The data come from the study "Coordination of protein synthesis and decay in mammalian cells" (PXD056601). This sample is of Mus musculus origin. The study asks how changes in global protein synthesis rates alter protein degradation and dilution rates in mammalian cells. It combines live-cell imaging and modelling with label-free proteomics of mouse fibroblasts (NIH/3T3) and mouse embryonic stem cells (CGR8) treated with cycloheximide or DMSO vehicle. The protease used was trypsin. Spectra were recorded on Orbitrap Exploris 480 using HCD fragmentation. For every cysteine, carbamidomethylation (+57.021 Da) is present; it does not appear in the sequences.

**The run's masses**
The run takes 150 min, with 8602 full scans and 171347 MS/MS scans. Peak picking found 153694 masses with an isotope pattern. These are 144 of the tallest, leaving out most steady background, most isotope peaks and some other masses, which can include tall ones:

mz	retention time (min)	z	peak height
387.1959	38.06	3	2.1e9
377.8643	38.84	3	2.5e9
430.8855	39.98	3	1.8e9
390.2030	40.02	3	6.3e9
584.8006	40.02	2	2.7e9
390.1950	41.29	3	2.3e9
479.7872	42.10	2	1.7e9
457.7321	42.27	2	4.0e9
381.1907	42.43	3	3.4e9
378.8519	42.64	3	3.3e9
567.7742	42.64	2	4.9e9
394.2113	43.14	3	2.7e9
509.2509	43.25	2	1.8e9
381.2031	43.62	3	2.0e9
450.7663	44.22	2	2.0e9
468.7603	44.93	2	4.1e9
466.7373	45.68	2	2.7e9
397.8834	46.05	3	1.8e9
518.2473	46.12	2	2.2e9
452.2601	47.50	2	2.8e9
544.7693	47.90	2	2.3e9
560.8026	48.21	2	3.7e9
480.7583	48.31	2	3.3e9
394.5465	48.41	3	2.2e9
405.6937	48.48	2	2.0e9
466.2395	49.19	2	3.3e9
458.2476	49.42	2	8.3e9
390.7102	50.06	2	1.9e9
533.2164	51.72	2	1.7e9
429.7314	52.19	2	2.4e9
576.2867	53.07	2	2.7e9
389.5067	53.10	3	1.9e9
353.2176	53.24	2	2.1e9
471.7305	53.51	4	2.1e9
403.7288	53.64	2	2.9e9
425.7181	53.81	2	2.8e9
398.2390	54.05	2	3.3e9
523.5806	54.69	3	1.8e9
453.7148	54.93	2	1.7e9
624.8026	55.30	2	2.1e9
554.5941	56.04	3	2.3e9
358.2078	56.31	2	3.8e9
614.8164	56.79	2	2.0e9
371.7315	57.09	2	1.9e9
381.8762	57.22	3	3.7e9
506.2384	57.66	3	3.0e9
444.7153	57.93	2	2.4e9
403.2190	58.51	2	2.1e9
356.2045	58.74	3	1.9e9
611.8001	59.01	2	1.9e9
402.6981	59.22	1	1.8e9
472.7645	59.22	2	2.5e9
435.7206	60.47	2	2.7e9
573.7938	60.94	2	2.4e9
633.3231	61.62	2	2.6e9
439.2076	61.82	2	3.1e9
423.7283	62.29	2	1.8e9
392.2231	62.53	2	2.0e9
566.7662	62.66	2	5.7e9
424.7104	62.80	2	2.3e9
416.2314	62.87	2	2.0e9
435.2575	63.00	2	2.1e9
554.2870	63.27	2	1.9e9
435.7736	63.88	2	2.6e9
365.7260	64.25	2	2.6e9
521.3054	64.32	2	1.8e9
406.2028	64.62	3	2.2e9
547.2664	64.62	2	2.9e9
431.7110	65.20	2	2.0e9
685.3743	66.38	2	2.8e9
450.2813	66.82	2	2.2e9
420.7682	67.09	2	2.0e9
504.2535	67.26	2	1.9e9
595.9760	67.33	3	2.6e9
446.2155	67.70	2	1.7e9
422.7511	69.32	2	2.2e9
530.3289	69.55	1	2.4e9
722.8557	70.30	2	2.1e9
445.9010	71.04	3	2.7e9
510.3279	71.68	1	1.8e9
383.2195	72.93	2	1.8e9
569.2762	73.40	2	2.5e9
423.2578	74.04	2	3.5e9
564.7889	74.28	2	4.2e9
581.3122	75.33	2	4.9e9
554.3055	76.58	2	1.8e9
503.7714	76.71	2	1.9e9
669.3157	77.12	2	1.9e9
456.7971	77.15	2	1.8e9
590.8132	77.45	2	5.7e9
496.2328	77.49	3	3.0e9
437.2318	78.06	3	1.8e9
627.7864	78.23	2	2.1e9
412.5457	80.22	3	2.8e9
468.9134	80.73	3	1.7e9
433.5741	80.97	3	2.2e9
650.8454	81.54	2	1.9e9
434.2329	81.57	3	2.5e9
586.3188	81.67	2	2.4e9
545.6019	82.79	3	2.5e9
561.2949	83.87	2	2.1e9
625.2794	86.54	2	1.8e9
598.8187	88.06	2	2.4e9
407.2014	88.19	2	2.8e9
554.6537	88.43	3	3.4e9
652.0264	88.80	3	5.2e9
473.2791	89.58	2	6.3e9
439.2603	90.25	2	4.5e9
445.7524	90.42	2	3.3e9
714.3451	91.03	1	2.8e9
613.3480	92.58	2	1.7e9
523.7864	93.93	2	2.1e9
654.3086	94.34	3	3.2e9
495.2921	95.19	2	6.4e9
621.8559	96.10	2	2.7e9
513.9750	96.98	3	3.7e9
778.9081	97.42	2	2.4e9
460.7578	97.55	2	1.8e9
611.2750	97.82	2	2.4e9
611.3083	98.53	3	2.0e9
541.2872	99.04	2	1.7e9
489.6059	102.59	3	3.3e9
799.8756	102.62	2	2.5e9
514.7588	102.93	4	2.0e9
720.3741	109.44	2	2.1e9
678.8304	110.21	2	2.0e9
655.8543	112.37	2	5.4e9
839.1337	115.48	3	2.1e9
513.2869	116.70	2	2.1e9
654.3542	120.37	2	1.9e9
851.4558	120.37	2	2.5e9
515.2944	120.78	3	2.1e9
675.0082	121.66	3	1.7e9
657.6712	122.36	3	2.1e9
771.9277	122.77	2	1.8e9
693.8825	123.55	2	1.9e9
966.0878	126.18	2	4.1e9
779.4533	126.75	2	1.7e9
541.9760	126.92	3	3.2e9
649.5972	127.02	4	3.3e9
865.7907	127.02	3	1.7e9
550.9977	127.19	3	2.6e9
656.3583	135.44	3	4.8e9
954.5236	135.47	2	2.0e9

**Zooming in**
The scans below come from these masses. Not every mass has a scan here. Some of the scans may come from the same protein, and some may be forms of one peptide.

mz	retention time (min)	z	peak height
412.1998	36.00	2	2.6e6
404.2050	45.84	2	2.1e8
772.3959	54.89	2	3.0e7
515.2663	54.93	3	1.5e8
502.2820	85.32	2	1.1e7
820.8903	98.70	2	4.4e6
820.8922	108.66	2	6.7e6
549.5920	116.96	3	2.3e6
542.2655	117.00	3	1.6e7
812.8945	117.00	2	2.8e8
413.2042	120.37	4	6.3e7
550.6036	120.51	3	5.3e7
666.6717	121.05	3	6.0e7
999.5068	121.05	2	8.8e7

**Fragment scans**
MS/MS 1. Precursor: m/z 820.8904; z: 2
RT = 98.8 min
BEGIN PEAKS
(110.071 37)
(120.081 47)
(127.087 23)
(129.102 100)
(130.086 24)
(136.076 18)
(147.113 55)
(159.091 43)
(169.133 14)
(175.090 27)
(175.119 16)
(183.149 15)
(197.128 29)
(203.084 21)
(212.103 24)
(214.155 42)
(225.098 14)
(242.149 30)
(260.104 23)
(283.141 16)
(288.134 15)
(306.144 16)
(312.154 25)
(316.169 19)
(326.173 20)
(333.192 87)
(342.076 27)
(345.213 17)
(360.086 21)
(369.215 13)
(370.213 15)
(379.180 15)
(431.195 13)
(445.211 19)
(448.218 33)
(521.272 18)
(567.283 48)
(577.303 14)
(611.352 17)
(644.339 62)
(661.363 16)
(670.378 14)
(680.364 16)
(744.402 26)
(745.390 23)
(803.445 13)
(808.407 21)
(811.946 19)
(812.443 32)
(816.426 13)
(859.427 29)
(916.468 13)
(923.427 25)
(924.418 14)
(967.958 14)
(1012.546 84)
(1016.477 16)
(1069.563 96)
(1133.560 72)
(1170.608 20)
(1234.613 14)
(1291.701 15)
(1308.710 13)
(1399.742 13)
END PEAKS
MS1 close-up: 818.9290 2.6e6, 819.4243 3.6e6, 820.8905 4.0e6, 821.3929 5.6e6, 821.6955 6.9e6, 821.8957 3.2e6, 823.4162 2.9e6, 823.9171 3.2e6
Proposed peptides:
1. AMGFTPLDM(+15.99)GSLASAR (0.99)
Protein: Metalloreductase STEAP3 (Steap3, Q8CI59)
Ions assigned: y11-CH4SO = 1069.563; y3 = 333.192; y11 = 1133.560; y7-NH3 = 644.339; y11 2+ = 567.283; F immonium = 120.081; y9-CH4SO = 859.427; a2 = 175.090; y8-CH4SO = 744.402; y9 = 923.427; b3 = 260.104; y8 = 808.407; b2 = 203.084; y12-CH4SO = 1170.608; internal PLD = 326.173; y1 = 175.119; internal GFT = 306.144; y7 = 661.363; internal GFT-H2O = 288.134; y12 = 1234.613

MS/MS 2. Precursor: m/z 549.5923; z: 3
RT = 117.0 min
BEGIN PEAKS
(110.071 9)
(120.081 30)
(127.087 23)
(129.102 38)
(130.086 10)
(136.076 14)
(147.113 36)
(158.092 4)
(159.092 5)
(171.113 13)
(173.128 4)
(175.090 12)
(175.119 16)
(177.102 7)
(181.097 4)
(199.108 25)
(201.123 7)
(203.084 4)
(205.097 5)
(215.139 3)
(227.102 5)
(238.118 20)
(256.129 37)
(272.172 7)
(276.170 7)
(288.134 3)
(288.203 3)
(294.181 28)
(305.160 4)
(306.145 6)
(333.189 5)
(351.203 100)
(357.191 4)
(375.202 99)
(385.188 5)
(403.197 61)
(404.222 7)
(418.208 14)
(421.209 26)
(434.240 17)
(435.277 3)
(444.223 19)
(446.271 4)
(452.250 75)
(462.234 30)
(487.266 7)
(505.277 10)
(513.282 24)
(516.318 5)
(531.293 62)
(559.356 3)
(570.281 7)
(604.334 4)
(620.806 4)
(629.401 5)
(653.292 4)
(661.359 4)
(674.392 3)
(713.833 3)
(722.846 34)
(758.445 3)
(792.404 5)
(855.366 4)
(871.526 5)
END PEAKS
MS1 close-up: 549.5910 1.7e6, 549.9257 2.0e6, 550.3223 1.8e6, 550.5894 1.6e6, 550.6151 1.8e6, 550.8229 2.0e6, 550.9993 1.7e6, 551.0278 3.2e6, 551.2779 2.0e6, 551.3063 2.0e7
Proposed peptides:
1. AMGFTPLDMGSLASAR plus a sodium ion in place of a proton (+21.982 Da), site not determined (0.40)
2. something else (0.60)
Protein: Metalloreductase STEAP3 (Steap3, Q8CI59), if the peptide is right
Ions assigned: y14 2+ = 722.846; F immonium = 120.081; y1 = 175.119; a2 = 175.090; y4 = 404.222; y11 2+ = 570.281; y8 = 792.404; y3 = 333.189; y7 = 661.359; b8 = 855.366; b2 = 203.084; y6 = 604.334; y1-NH3 = 158.092; y12 2+ = 620.806; y14-H2O 2+ = 713.833

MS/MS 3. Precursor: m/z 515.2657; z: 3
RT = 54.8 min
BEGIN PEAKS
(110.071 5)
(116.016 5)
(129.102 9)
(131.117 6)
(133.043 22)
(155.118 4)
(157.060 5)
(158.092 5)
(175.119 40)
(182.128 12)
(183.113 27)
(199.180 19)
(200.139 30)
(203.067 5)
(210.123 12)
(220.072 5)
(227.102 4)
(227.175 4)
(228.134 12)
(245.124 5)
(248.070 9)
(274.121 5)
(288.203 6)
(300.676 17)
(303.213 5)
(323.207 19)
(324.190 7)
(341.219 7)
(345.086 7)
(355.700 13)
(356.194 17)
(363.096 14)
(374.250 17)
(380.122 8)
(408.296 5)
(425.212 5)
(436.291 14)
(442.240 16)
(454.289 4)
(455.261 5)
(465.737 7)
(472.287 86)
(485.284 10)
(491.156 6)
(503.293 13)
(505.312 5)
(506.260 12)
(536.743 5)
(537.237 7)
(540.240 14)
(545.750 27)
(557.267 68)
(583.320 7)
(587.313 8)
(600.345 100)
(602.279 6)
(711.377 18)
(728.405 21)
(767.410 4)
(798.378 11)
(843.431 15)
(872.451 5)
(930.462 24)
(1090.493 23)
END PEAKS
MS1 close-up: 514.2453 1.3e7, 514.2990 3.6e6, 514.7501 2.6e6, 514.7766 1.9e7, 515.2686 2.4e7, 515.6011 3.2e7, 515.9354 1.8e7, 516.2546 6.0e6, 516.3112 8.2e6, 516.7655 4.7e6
Proposed peptides:
1. QVLICSDQPEAKR (0.99)
Protein: Metalloreductase STEAP3 (Steap3, Q8CI59)
Ions assigned: y5 = 600.345; y1 = 175.119; a2 = 200.139; y9 2+ = 545.750; y8 = 930.462; y9 = 1090.493; C(cam) immonium = 133.043; y6 = 728.405; internal LI-CO = 199.180; b3-H2O = 323.207; y6-NH3 = 711.377; y5 2+ = 300.676; y3 = 374.250; y6-NH3 2+ = 356.194; y7 = 843.431; b4-H2O = 436.291; internal CSD = 363.096; y4 = 503.293; y6-H2O 2+ = 355.700; b2 = 228.134; b2-H2O = 210.123; b7-H2O = 798.378; y4-H2O = 485.284; internal CS = 248.070; b3-NH3 = 324.190; y5-NH3 = 583.320; y8 2+ = 465.737; b3 = 341.219; y9-NH3 2+ = 537.237; internal CSD-H2O = 345.086; internal CSDQ = 491.156; internal IC = 274.121; y2 = 303.213; y1-NH3 = 158.092; internal SD = 203.067; y9-H2O 2+ = 536.743; internal PE = 227.102; internal LI = 227.175

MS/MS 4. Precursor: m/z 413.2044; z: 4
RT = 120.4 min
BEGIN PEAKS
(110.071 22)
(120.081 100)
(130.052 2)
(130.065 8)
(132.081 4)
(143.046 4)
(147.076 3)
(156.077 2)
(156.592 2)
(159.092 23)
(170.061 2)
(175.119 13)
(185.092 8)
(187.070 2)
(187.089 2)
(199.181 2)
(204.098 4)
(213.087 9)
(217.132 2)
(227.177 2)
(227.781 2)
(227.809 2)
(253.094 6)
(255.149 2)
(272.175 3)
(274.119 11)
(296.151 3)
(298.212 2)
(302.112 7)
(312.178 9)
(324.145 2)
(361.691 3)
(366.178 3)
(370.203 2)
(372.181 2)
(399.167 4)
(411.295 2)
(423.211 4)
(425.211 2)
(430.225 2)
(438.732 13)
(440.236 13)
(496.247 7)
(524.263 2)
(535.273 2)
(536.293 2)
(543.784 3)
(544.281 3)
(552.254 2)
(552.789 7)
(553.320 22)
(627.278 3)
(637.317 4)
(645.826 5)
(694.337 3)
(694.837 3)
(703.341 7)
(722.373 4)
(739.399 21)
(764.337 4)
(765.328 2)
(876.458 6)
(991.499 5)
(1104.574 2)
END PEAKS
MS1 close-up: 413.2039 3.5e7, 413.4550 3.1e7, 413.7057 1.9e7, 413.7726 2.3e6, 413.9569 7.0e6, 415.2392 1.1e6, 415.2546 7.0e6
Proposed peptides:
1. FPDWLDHWLQHR (0.99)
Protein: Metalloreductase STEAP3 (Steap3, Q8CI59)
Ions assigned: F immonium = 120.081; W immonium = 159.092; H immonium = 110.071; y4 = 553.320; y5 = 739.399; y3 = 440.236; y1 = 175.119; y6 2+ = 438.732; internal DW-CO = 274.119; y2 = 312.178; internal PD = 213.087; internal PD-CO = 185.092; y7 2+ = 496.247; internal DW = 302.112; y8 2+ = 552.789; y10 2+ = 703.341; internal DH = 253.094; y6 = 876.458; y9 2+ = 645.826; internal PDW = 399.167; y9-NH3 2+ = 637.317; y3-NH3 = 423.211; internal PDWLDH = 764.337; y5-NH3 = 722.373; y8-NH3 2+ = 544.281; internal LDH = 366.178; y8-H2O 2+ = 543.784; y5-NH3 2+ = 361.691; internal PDWLD = 627.278; y10-H2O 2+ 13C = 694.837; y10-H2O 2+ = 694.337; internal HW-CO = 296.151; internal HW = 324.145; y8 = 1104.574; internal WLDH = 552.254; a2 = 217.132; y5 2+ = 370.203; y2 2+ = 156.592; y4-NH3 = 536.293

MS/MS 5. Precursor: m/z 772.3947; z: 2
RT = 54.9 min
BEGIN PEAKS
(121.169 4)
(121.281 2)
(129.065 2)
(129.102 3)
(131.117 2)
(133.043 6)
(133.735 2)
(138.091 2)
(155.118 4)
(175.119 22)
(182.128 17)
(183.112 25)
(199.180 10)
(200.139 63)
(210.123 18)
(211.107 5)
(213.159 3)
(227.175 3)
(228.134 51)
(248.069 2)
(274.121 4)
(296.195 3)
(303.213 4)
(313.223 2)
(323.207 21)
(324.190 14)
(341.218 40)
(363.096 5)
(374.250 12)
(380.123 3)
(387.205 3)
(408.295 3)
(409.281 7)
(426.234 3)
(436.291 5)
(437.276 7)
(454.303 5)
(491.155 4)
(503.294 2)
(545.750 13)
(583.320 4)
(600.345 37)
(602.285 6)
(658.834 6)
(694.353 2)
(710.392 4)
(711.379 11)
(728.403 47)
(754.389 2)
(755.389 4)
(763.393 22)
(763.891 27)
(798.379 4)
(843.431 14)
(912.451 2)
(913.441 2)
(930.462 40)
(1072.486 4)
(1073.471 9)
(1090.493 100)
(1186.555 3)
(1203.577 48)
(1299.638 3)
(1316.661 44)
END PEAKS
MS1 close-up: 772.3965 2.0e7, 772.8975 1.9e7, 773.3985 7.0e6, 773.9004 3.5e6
Same neutral mass as scan 3, in a different charge state and at about the same time. Recurring here: that scan's y3, y4, y5, y6, y7, y8, y9 and y9 2+.
Proposed peptides:
1. QVLICSDQPEAKR (0.99)
Protein: Metalloreductase STEAP3 (Steap3, Q8CI59)
Ions assigned: y9 = 1090.493; a2 = 200.139; b2 = 228.134; y10 = 1203.577; y6 = 728.403; y11 = 1316.661; b3 = 341.218; y8 = 930.462; y5 = 600.345; precursor-NH3 2+ = 763.891; y1 = 175.119; precursor-H2O 2+ = 763.393; b3-H2O = 323.207; b2-H2O = 210.123; b3-NH3 = 324.190; y7 = 843.431; y9 2+ = 545.750; y3 = 374.250; y6-NH3 = 711.379; internal LI-CO = 199.180; y9-NH3 = 1073.471; b4-NH3 = 437.276; y11 2+ = 658.834; C(cam) immonium = 133.043; b2-NH3 = 211.107; b4-H2O = 436.291; internal CSD = 363.096; b4 = 454.303; y6-H2O = 710.392; y2 = 303.213; y5-NH3 = 583.320; internal CSDQ = 491.155; y9-H2O = 1072.486; b7-H2O = 798.379; internal IC = 274.121; internal LI = 227.175; internal PEAK = 426.234; y11-NH3 = 1299.638; internal LIC = 387.205; y10-NH3 = 1186.555; internal VL = 213.159; y8-NH3 = 913.441; a3 = 313.223; y4 = 503.294; internal CS = 248.069; y8-H2O = 912.451

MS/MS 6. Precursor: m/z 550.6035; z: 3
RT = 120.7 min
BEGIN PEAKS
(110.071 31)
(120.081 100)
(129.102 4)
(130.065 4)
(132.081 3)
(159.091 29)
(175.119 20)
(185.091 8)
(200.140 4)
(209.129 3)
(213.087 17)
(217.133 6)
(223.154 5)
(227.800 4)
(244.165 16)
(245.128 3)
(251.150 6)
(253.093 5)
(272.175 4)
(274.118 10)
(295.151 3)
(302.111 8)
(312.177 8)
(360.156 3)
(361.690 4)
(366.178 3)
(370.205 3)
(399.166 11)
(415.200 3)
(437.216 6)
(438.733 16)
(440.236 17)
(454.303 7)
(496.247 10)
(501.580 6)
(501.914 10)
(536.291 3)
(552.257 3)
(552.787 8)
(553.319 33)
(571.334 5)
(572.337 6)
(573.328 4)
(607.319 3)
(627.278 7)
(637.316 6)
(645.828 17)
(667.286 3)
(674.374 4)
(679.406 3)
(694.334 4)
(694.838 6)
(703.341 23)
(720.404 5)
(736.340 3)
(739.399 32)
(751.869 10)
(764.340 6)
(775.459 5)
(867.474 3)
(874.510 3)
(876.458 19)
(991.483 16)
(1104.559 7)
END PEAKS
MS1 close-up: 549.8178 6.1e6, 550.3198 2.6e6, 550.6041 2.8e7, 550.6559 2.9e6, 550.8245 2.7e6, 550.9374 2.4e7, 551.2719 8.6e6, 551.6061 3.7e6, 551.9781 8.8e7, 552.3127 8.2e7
The same neutral mass as scan 4, in a different charge state and at about the same time. Recurring here: scan 4's y5 2+, y6, y6 2+, y7 2+, y8, y8 2+, y9 2+ and y10 2+.
Proposed peptides:
1. FPDWLDHWLQHR (0.99)
Protein: Metalloreductase STEAP3 (Steap3, Q8CI59)
Ions assigned: F immonium = 120.081; y4 = 553.319; y5 = 739.399; H immonium = 110.071; W immonium = 159.091; y10 2+ = 703.341; y1 = 175.119; y6 = 876.458; y9 2+ = 645.828; internal PD = 213.087; y3 = 440.236; y7 = 991.483; y6 2+ = 438.733; internal PDW = 399.166; y11 2+ = 751.869; y11 3+ 13C = 501.914; y7 2+ = 496.247; internal DW-CO = 274.118; internal DW = 302.111; y8 2+ = 552.787; y2 = 312.177; internal PD-CO = 185.091; internal PDWLD = 627.278; y8 = 1104.559; y9-NH3 2+ = 637.316; internal PDWLDH = 764.340; a2 = 217.133; y11 3+ = 501.580; y10-H2O 2+ 13C = 694.838; internal DH = 253.093; y10-H2O 2+ = 694.334; y5-NH3 2+ = 361.690; y5 2+ = 370.205; internal DWL = 415.200; internal LDH = 366.178; y2-NH3 = 295.151; internal WLDH = 552.257; b2 = 245.128; y4-NH3 = 536.291; b3 = 360.156

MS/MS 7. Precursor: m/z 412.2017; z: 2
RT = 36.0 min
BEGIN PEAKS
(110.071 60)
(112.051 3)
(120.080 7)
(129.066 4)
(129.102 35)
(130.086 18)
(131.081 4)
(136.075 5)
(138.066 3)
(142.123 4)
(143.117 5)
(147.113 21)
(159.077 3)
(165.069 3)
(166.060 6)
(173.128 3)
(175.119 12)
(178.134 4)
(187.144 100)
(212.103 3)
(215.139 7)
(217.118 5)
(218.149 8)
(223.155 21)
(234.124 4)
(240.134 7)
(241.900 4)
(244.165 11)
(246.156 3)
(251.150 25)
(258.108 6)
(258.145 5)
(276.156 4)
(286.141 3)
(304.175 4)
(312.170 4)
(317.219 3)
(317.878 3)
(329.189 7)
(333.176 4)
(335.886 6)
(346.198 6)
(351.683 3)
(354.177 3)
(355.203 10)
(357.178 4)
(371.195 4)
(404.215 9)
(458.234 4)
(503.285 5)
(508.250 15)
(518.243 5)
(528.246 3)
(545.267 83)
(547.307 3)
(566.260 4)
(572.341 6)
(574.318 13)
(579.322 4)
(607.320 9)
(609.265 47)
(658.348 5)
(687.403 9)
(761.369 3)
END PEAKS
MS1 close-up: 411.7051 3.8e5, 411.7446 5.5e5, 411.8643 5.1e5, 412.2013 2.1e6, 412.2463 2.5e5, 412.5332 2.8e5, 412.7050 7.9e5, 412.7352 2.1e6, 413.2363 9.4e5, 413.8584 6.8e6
Proposed peptides:
1. TISEM(+15.99)AR (0.95)
Protein: Metalloreductase STEAP3 (Steap3, Q8CI59)
Ions assigned: a2 = 187.144; y5-CH4SO = 545.267; y5 = 609.265; y1 = 175.119; b2 = 215.139; y6-CH4SO = 658.348; y4-CH4SO = 458.234; y2 = 246.156
Likely co-fragmented peptide: HLAGEVAK, charge 2, m/z 412.74; its peaks: y1 = 147.113; y2 = 218.149; b2 = 251.150; y3 = 317.219; y5 = 503.285; b5 = 508.250; y6 = 574.318; b6 = 607.320; y7 = 687.403

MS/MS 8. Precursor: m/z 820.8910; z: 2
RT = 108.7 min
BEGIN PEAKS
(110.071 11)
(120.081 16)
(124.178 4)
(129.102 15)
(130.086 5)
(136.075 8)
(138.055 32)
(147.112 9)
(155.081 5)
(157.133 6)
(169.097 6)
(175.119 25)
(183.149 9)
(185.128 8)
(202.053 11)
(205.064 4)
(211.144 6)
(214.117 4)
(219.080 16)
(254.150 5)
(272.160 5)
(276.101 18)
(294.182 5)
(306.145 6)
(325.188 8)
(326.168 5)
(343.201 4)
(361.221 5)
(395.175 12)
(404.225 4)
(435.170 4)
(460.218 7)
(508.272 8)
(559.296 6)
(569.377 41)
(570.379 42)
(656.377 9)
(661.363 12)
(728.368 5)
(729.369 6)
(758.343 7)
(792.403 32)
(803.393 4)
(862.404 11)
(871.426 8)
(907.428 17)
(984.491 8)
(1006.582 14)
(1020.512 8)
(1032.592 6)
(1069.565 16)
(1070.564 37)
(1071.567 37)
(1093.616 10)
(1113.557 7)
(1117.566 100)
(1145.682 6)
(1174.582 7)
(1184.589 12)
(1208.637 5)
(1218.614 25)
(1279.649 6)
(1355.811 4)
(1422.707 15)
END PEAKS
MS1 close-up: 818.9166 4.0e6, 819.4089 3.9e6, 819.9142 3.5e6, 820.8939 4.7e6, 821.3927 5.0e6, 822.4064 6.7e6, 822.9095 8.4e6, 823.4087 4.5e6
Proposed peptides:
1. AM(+15.99)GFTPLDMGSLASAR (0.99)
Protein: Metalloreductase STEAP3 (Steap3, Q8CI59)
Ions assigned: y11 = 1117.566; y8 = 792.403; y1 = 175.119; y12 = 1218.614; b3 = 276.101; y9 = 907.428; F immonium = 120.081; b2 = 219.080; y14 = 1422.707; y7 = 661.363; y10 = 1020.512; b5-CH4SO = 460.218; internal GFT = 306.145; internal PLD = 326.168; internal SLA = 272.160; b2-CH4SO = 155.081; internal SLA-H2O = 254.150; y4 = 404.225

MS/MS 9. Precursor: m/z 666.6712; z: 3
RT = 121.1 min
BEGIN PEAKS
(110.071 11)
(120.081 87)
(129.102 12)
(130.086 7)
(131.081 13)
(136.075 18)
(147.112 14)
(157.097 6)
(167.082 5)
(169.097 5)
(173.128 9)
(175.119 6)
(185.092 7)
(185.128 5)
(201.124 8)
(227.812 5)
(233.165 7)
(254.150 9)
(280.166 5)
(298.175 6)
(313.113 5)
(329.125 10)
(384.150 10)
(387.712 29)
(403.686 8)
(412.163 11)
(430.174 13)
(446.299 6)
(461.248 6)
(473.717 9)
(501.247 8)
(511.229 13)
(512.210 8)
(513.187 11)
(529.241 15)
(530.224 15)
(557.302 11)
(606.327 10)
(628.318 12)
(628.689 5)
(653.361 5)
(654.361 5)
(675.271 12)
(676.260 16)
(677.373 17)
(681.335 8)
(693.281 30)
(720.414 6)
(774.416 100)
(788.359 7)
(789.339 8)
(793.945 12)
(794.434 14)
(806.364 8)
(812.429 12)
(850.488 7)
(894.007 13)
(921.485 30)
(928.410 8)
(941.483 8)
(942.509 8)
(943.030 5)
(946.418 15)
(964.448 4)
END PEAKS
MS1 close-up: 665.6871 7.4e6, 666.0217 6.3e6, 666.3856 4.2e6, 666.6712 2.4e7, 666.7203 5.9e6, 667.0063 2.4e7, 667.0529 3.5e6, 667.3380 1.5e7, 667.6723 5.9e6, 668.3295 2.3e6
Proposed peptides:
1. QSNAEYLASLFPACTVVK (0.99)
Protein: Metalloreductase STEAP3 (Steap3, Q8CI59)
Ions assigned: y7 = 774.416; F immonium = 120.081; y8 = 921.485; b6 = 693.281; y7 2+ = 387.712; Y immonium = 136.075; y6 = 677.373; b6-NH3 = 676.260; b9-H2O = 946.418; b5 = 530.224; internal PACTV = 529.241; y1 = 147.112; internal PACT = 430.174; y1-H2O = 129.102; b6-H2O = 675.271; b5-NH3 = 513.187; b4-NH3 = 384.150; y5 = 606.327; internal PAC = 329.125; y3 2+ = 173.128; internal SL = 201.124; b7 = 806.364; b7-NH3 = 789.339; b5-H2O = 512.210; y1-NH3 = 130.086; b7-H2O = 788.359; y8 2+ = 461.248; y4 = 446.299; internal PA = 169.097; b3-NH3 = 313.113; internal LA = 185.128; y12 2+ = 653.361; b9 = 964.448

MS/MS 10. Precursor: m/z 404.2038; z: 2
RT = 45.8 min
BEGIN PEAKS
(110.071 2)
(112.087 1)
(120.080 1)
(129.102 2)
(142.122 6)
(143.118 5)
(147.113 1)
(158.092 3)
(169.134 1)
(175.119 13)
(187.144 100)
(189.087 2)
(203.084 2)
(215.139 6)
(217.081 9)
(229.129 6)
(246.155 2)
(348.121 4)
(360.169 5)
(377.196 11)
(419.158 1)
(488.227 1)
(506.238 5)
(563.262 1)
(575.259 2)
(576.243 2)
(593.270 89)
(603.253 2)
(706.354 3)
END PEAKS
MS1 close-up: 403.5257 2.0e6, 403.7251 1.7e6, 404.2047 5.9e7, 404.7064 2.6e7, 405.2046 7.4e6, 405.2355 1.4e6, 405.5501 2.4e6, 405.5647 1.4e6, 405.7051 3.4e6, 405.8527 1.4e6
Compared with scan 7, this peptide measures about 16.00 Da lighter. Shared peaks include scan 7's b2, y1 and y2. Moved by the same mass: scan 7's y5 to 593.270.
Proposed peptides:
1. TISEMAR (0.99)
Protein: Metalloreductase STEAP3 (Steap3, Q8CI59)
Ions assigned: a2 = 187.144; y5 = 593.270; y1 = 175.119; y3 = 377.196; internal SE = 217.081; y2-NH3 = 229.129; b2 = 215.139; y3-NH3 = 360.169; y4 = 506.238; internal SEM = 348.121; y1-NH3 = 158.092; y6 = 706.354; y5-NH3 = 576.243; y5-H2O = 575.259; y2 = 246.155; internal SE-CO = 189.087; internal MA = 203.084; R-NH3 immonium = 112.087; internal SEMA = 419.158; y4-H2O = 488.227

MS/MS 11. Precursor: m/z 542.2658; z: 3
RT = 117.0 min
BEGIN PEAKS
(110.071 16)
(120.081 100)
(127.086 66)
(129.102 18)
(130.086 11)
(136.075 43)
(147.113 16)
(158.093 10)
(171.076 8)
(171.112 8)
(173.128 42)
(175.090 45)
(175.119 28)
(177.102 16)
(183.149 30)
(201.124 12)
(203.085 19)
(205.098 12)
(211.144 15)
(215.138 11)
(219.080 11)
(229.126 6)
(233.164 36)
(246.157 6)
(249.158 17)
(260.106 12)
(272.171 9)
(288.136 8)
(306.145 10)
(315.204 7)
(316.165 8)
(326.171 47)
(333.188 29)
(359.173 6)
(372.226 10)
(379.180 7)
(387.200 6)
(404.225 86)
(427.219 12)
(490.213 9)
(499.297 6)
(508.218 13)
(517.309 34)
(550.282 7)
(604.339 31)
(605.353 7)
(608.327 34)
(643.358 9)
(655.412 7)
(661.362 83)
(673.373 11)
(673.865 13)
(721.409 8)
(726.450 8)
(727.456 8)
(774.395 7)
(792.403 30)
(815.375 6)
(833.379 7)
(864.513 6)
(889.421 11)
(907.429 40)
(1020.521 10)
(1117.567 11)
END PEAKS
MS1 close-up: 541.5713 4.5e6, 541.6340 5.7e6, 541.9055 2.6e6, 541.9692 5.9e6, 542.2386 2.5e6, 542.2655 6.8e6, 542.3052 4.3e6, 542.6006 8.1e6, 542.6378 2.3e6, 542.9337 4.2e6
Against scan 1, the neutral mass is about 15.99 Da lighter. Recurring here: scan 1's b2, b3, y1, y3 and y7. Moved by the same mass: scan 1's y8 to 792.403, y9 to 907.429, y11 to 1117.567.
Proposed peptides:
1. AMGFTPLDMGSLASAR (0.99)
Protein: Metalloreductase STEAP3 (Steap3, Q8CI59)
Ions assigned: F immonium = 120.081; y4 = 404.225; y7 = 661.362; internal PLD = 326.171; a2 = 175.090; internal SL-CO = 173.128; y9 = 907.429; y5 = 517.309; y6 = 604.339; internal PL-CO = 183.149; y8 = 792.403; y3 = 333.188; y1 = 175.119; b2 = 203.085; internal GF-CO = 177.102; internal PL = 211.144; b5 = 508.218; internal GF = 205.098; internal SL = 201.124; b3 = 260.106; internal TPLD = 427.219; y9-H2O = 889.421; y11 = 1117.567; internal GFT = 306.145; y10 = 1020.521; y1-NH3 = 158.093; y7-H2O = 643.358; b5-H2O = 490.213; internal GFT-H2O = 288.136; y3-NH3 = 316.165; y11-H2O 2+ = 550.282; b8 = 833.379; y8-H2O = 774.395; b8-H2O = 815.375; y4-NH3 = 387.200; y2 = 246.157; y2-NH3 = 229.126; y5-H2O = 499.297
Likely co-fragmented peptide: FIQEIEHALGLGPAK, charge 3, m/z 541.64; its peaks: y1 = 147.113; y3 = 315.204; y4 = 372.226; y7 = 655.412; y8 = 726.450

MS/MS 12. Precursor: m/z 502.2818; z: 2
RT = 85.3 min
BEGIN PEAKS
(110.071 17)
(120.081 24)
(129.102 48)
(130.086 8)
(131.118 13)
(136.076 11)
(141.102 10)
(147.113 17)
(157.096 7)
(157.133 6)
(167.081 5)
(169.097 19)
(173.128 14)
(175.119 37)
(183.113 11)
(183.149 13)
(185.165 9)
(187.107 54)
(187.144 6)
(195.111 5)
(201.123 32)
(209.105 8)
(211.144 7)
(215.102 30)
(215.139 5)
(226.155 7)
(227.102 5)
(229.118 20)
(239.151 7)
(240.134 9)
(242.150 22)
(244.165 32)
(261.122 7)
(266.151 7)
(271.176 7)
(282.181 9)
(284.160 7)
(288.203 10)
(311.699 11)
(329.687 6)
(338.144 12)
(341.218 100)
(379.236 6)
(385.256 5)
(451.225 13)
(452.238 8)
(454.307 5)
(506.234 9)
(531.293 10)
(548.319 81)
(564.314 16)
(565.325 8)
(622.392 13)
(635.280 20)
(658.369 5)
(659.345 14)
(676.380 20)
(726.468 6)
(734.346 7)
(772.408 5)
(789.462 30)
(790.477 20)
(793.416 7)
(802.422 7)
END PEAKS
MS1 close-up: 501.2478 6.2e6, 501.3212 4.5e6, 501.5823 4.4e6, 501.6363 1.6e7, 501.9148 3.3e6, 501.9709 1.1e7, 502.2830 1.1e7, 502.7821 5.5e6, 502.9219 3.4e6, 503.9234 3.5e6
Proposed peptides:
1. DVLQPYIR (0.99)
Protein: Metalloreductase STEAP3 (Steap3, Q8CI59)
Ions assigned: internal VLQ = 341.218; y4 = 548.319; a2 = 187.107; y1 = 175.119; y6 = 789.462; b2 = 215.102; y5 = 676.380; y5-NH3 = 659.345; Y immonium = 136.076; y2 = 288.203; y4-NH3 = 531.293; y4-NH3 2+ = 266.151; y2-NH3 = 271.176

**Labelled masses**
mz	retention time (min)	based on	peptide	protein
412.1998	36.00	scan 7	TISEM(+15.99)AR	Steap3
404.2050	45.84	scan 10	TISEMAR	Steap3
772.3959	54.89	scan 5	QVLICSDQPEAKR	Steap3
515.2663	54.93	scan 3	QVLICSDQPEAKR	Steap3
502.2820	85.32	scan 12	DVLQPYIR	Steap3
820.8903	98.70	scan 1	AMGFTPLDM(+15.99)GSLASAR	Steap3
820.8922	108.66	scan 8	AM(+15.99)GFTPLDMGSLASAR	Steap3
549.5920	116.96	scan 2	AMGFTPLDMGSLASAR plus a sodium ion in place of a proton (+21.982 Da), site not determined (only a guess)	Steap3, if the peptide is right
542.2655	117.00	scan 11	AMGFTPLDMGSLASAR	Steap3
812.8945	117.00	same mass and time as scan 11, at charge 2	AMGFTPLDMGSLASAR	Steap3
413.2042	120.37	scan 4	FPDWLDHWLQHR	Steap3
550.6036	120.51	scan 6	FPDWLDHWLQHR	Steap3
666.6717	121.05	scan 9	QSNAEYLASLFPACTVVK	Steap3
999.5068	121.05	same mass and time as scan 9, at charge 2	QSNAEYLASLFPACTVVK	Steap3

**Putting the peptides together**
- Scans 1, 3, 4, 5, 6, 7, 8, 9, 10, 11 and 12: 6 peptides of Metalloreductase STEAP3 (Steap3, Q8CI59). These scans cover residues 127-144, 164-199, 234-241 and 291-302 of its 488 residues. Scan 2 may belong here too.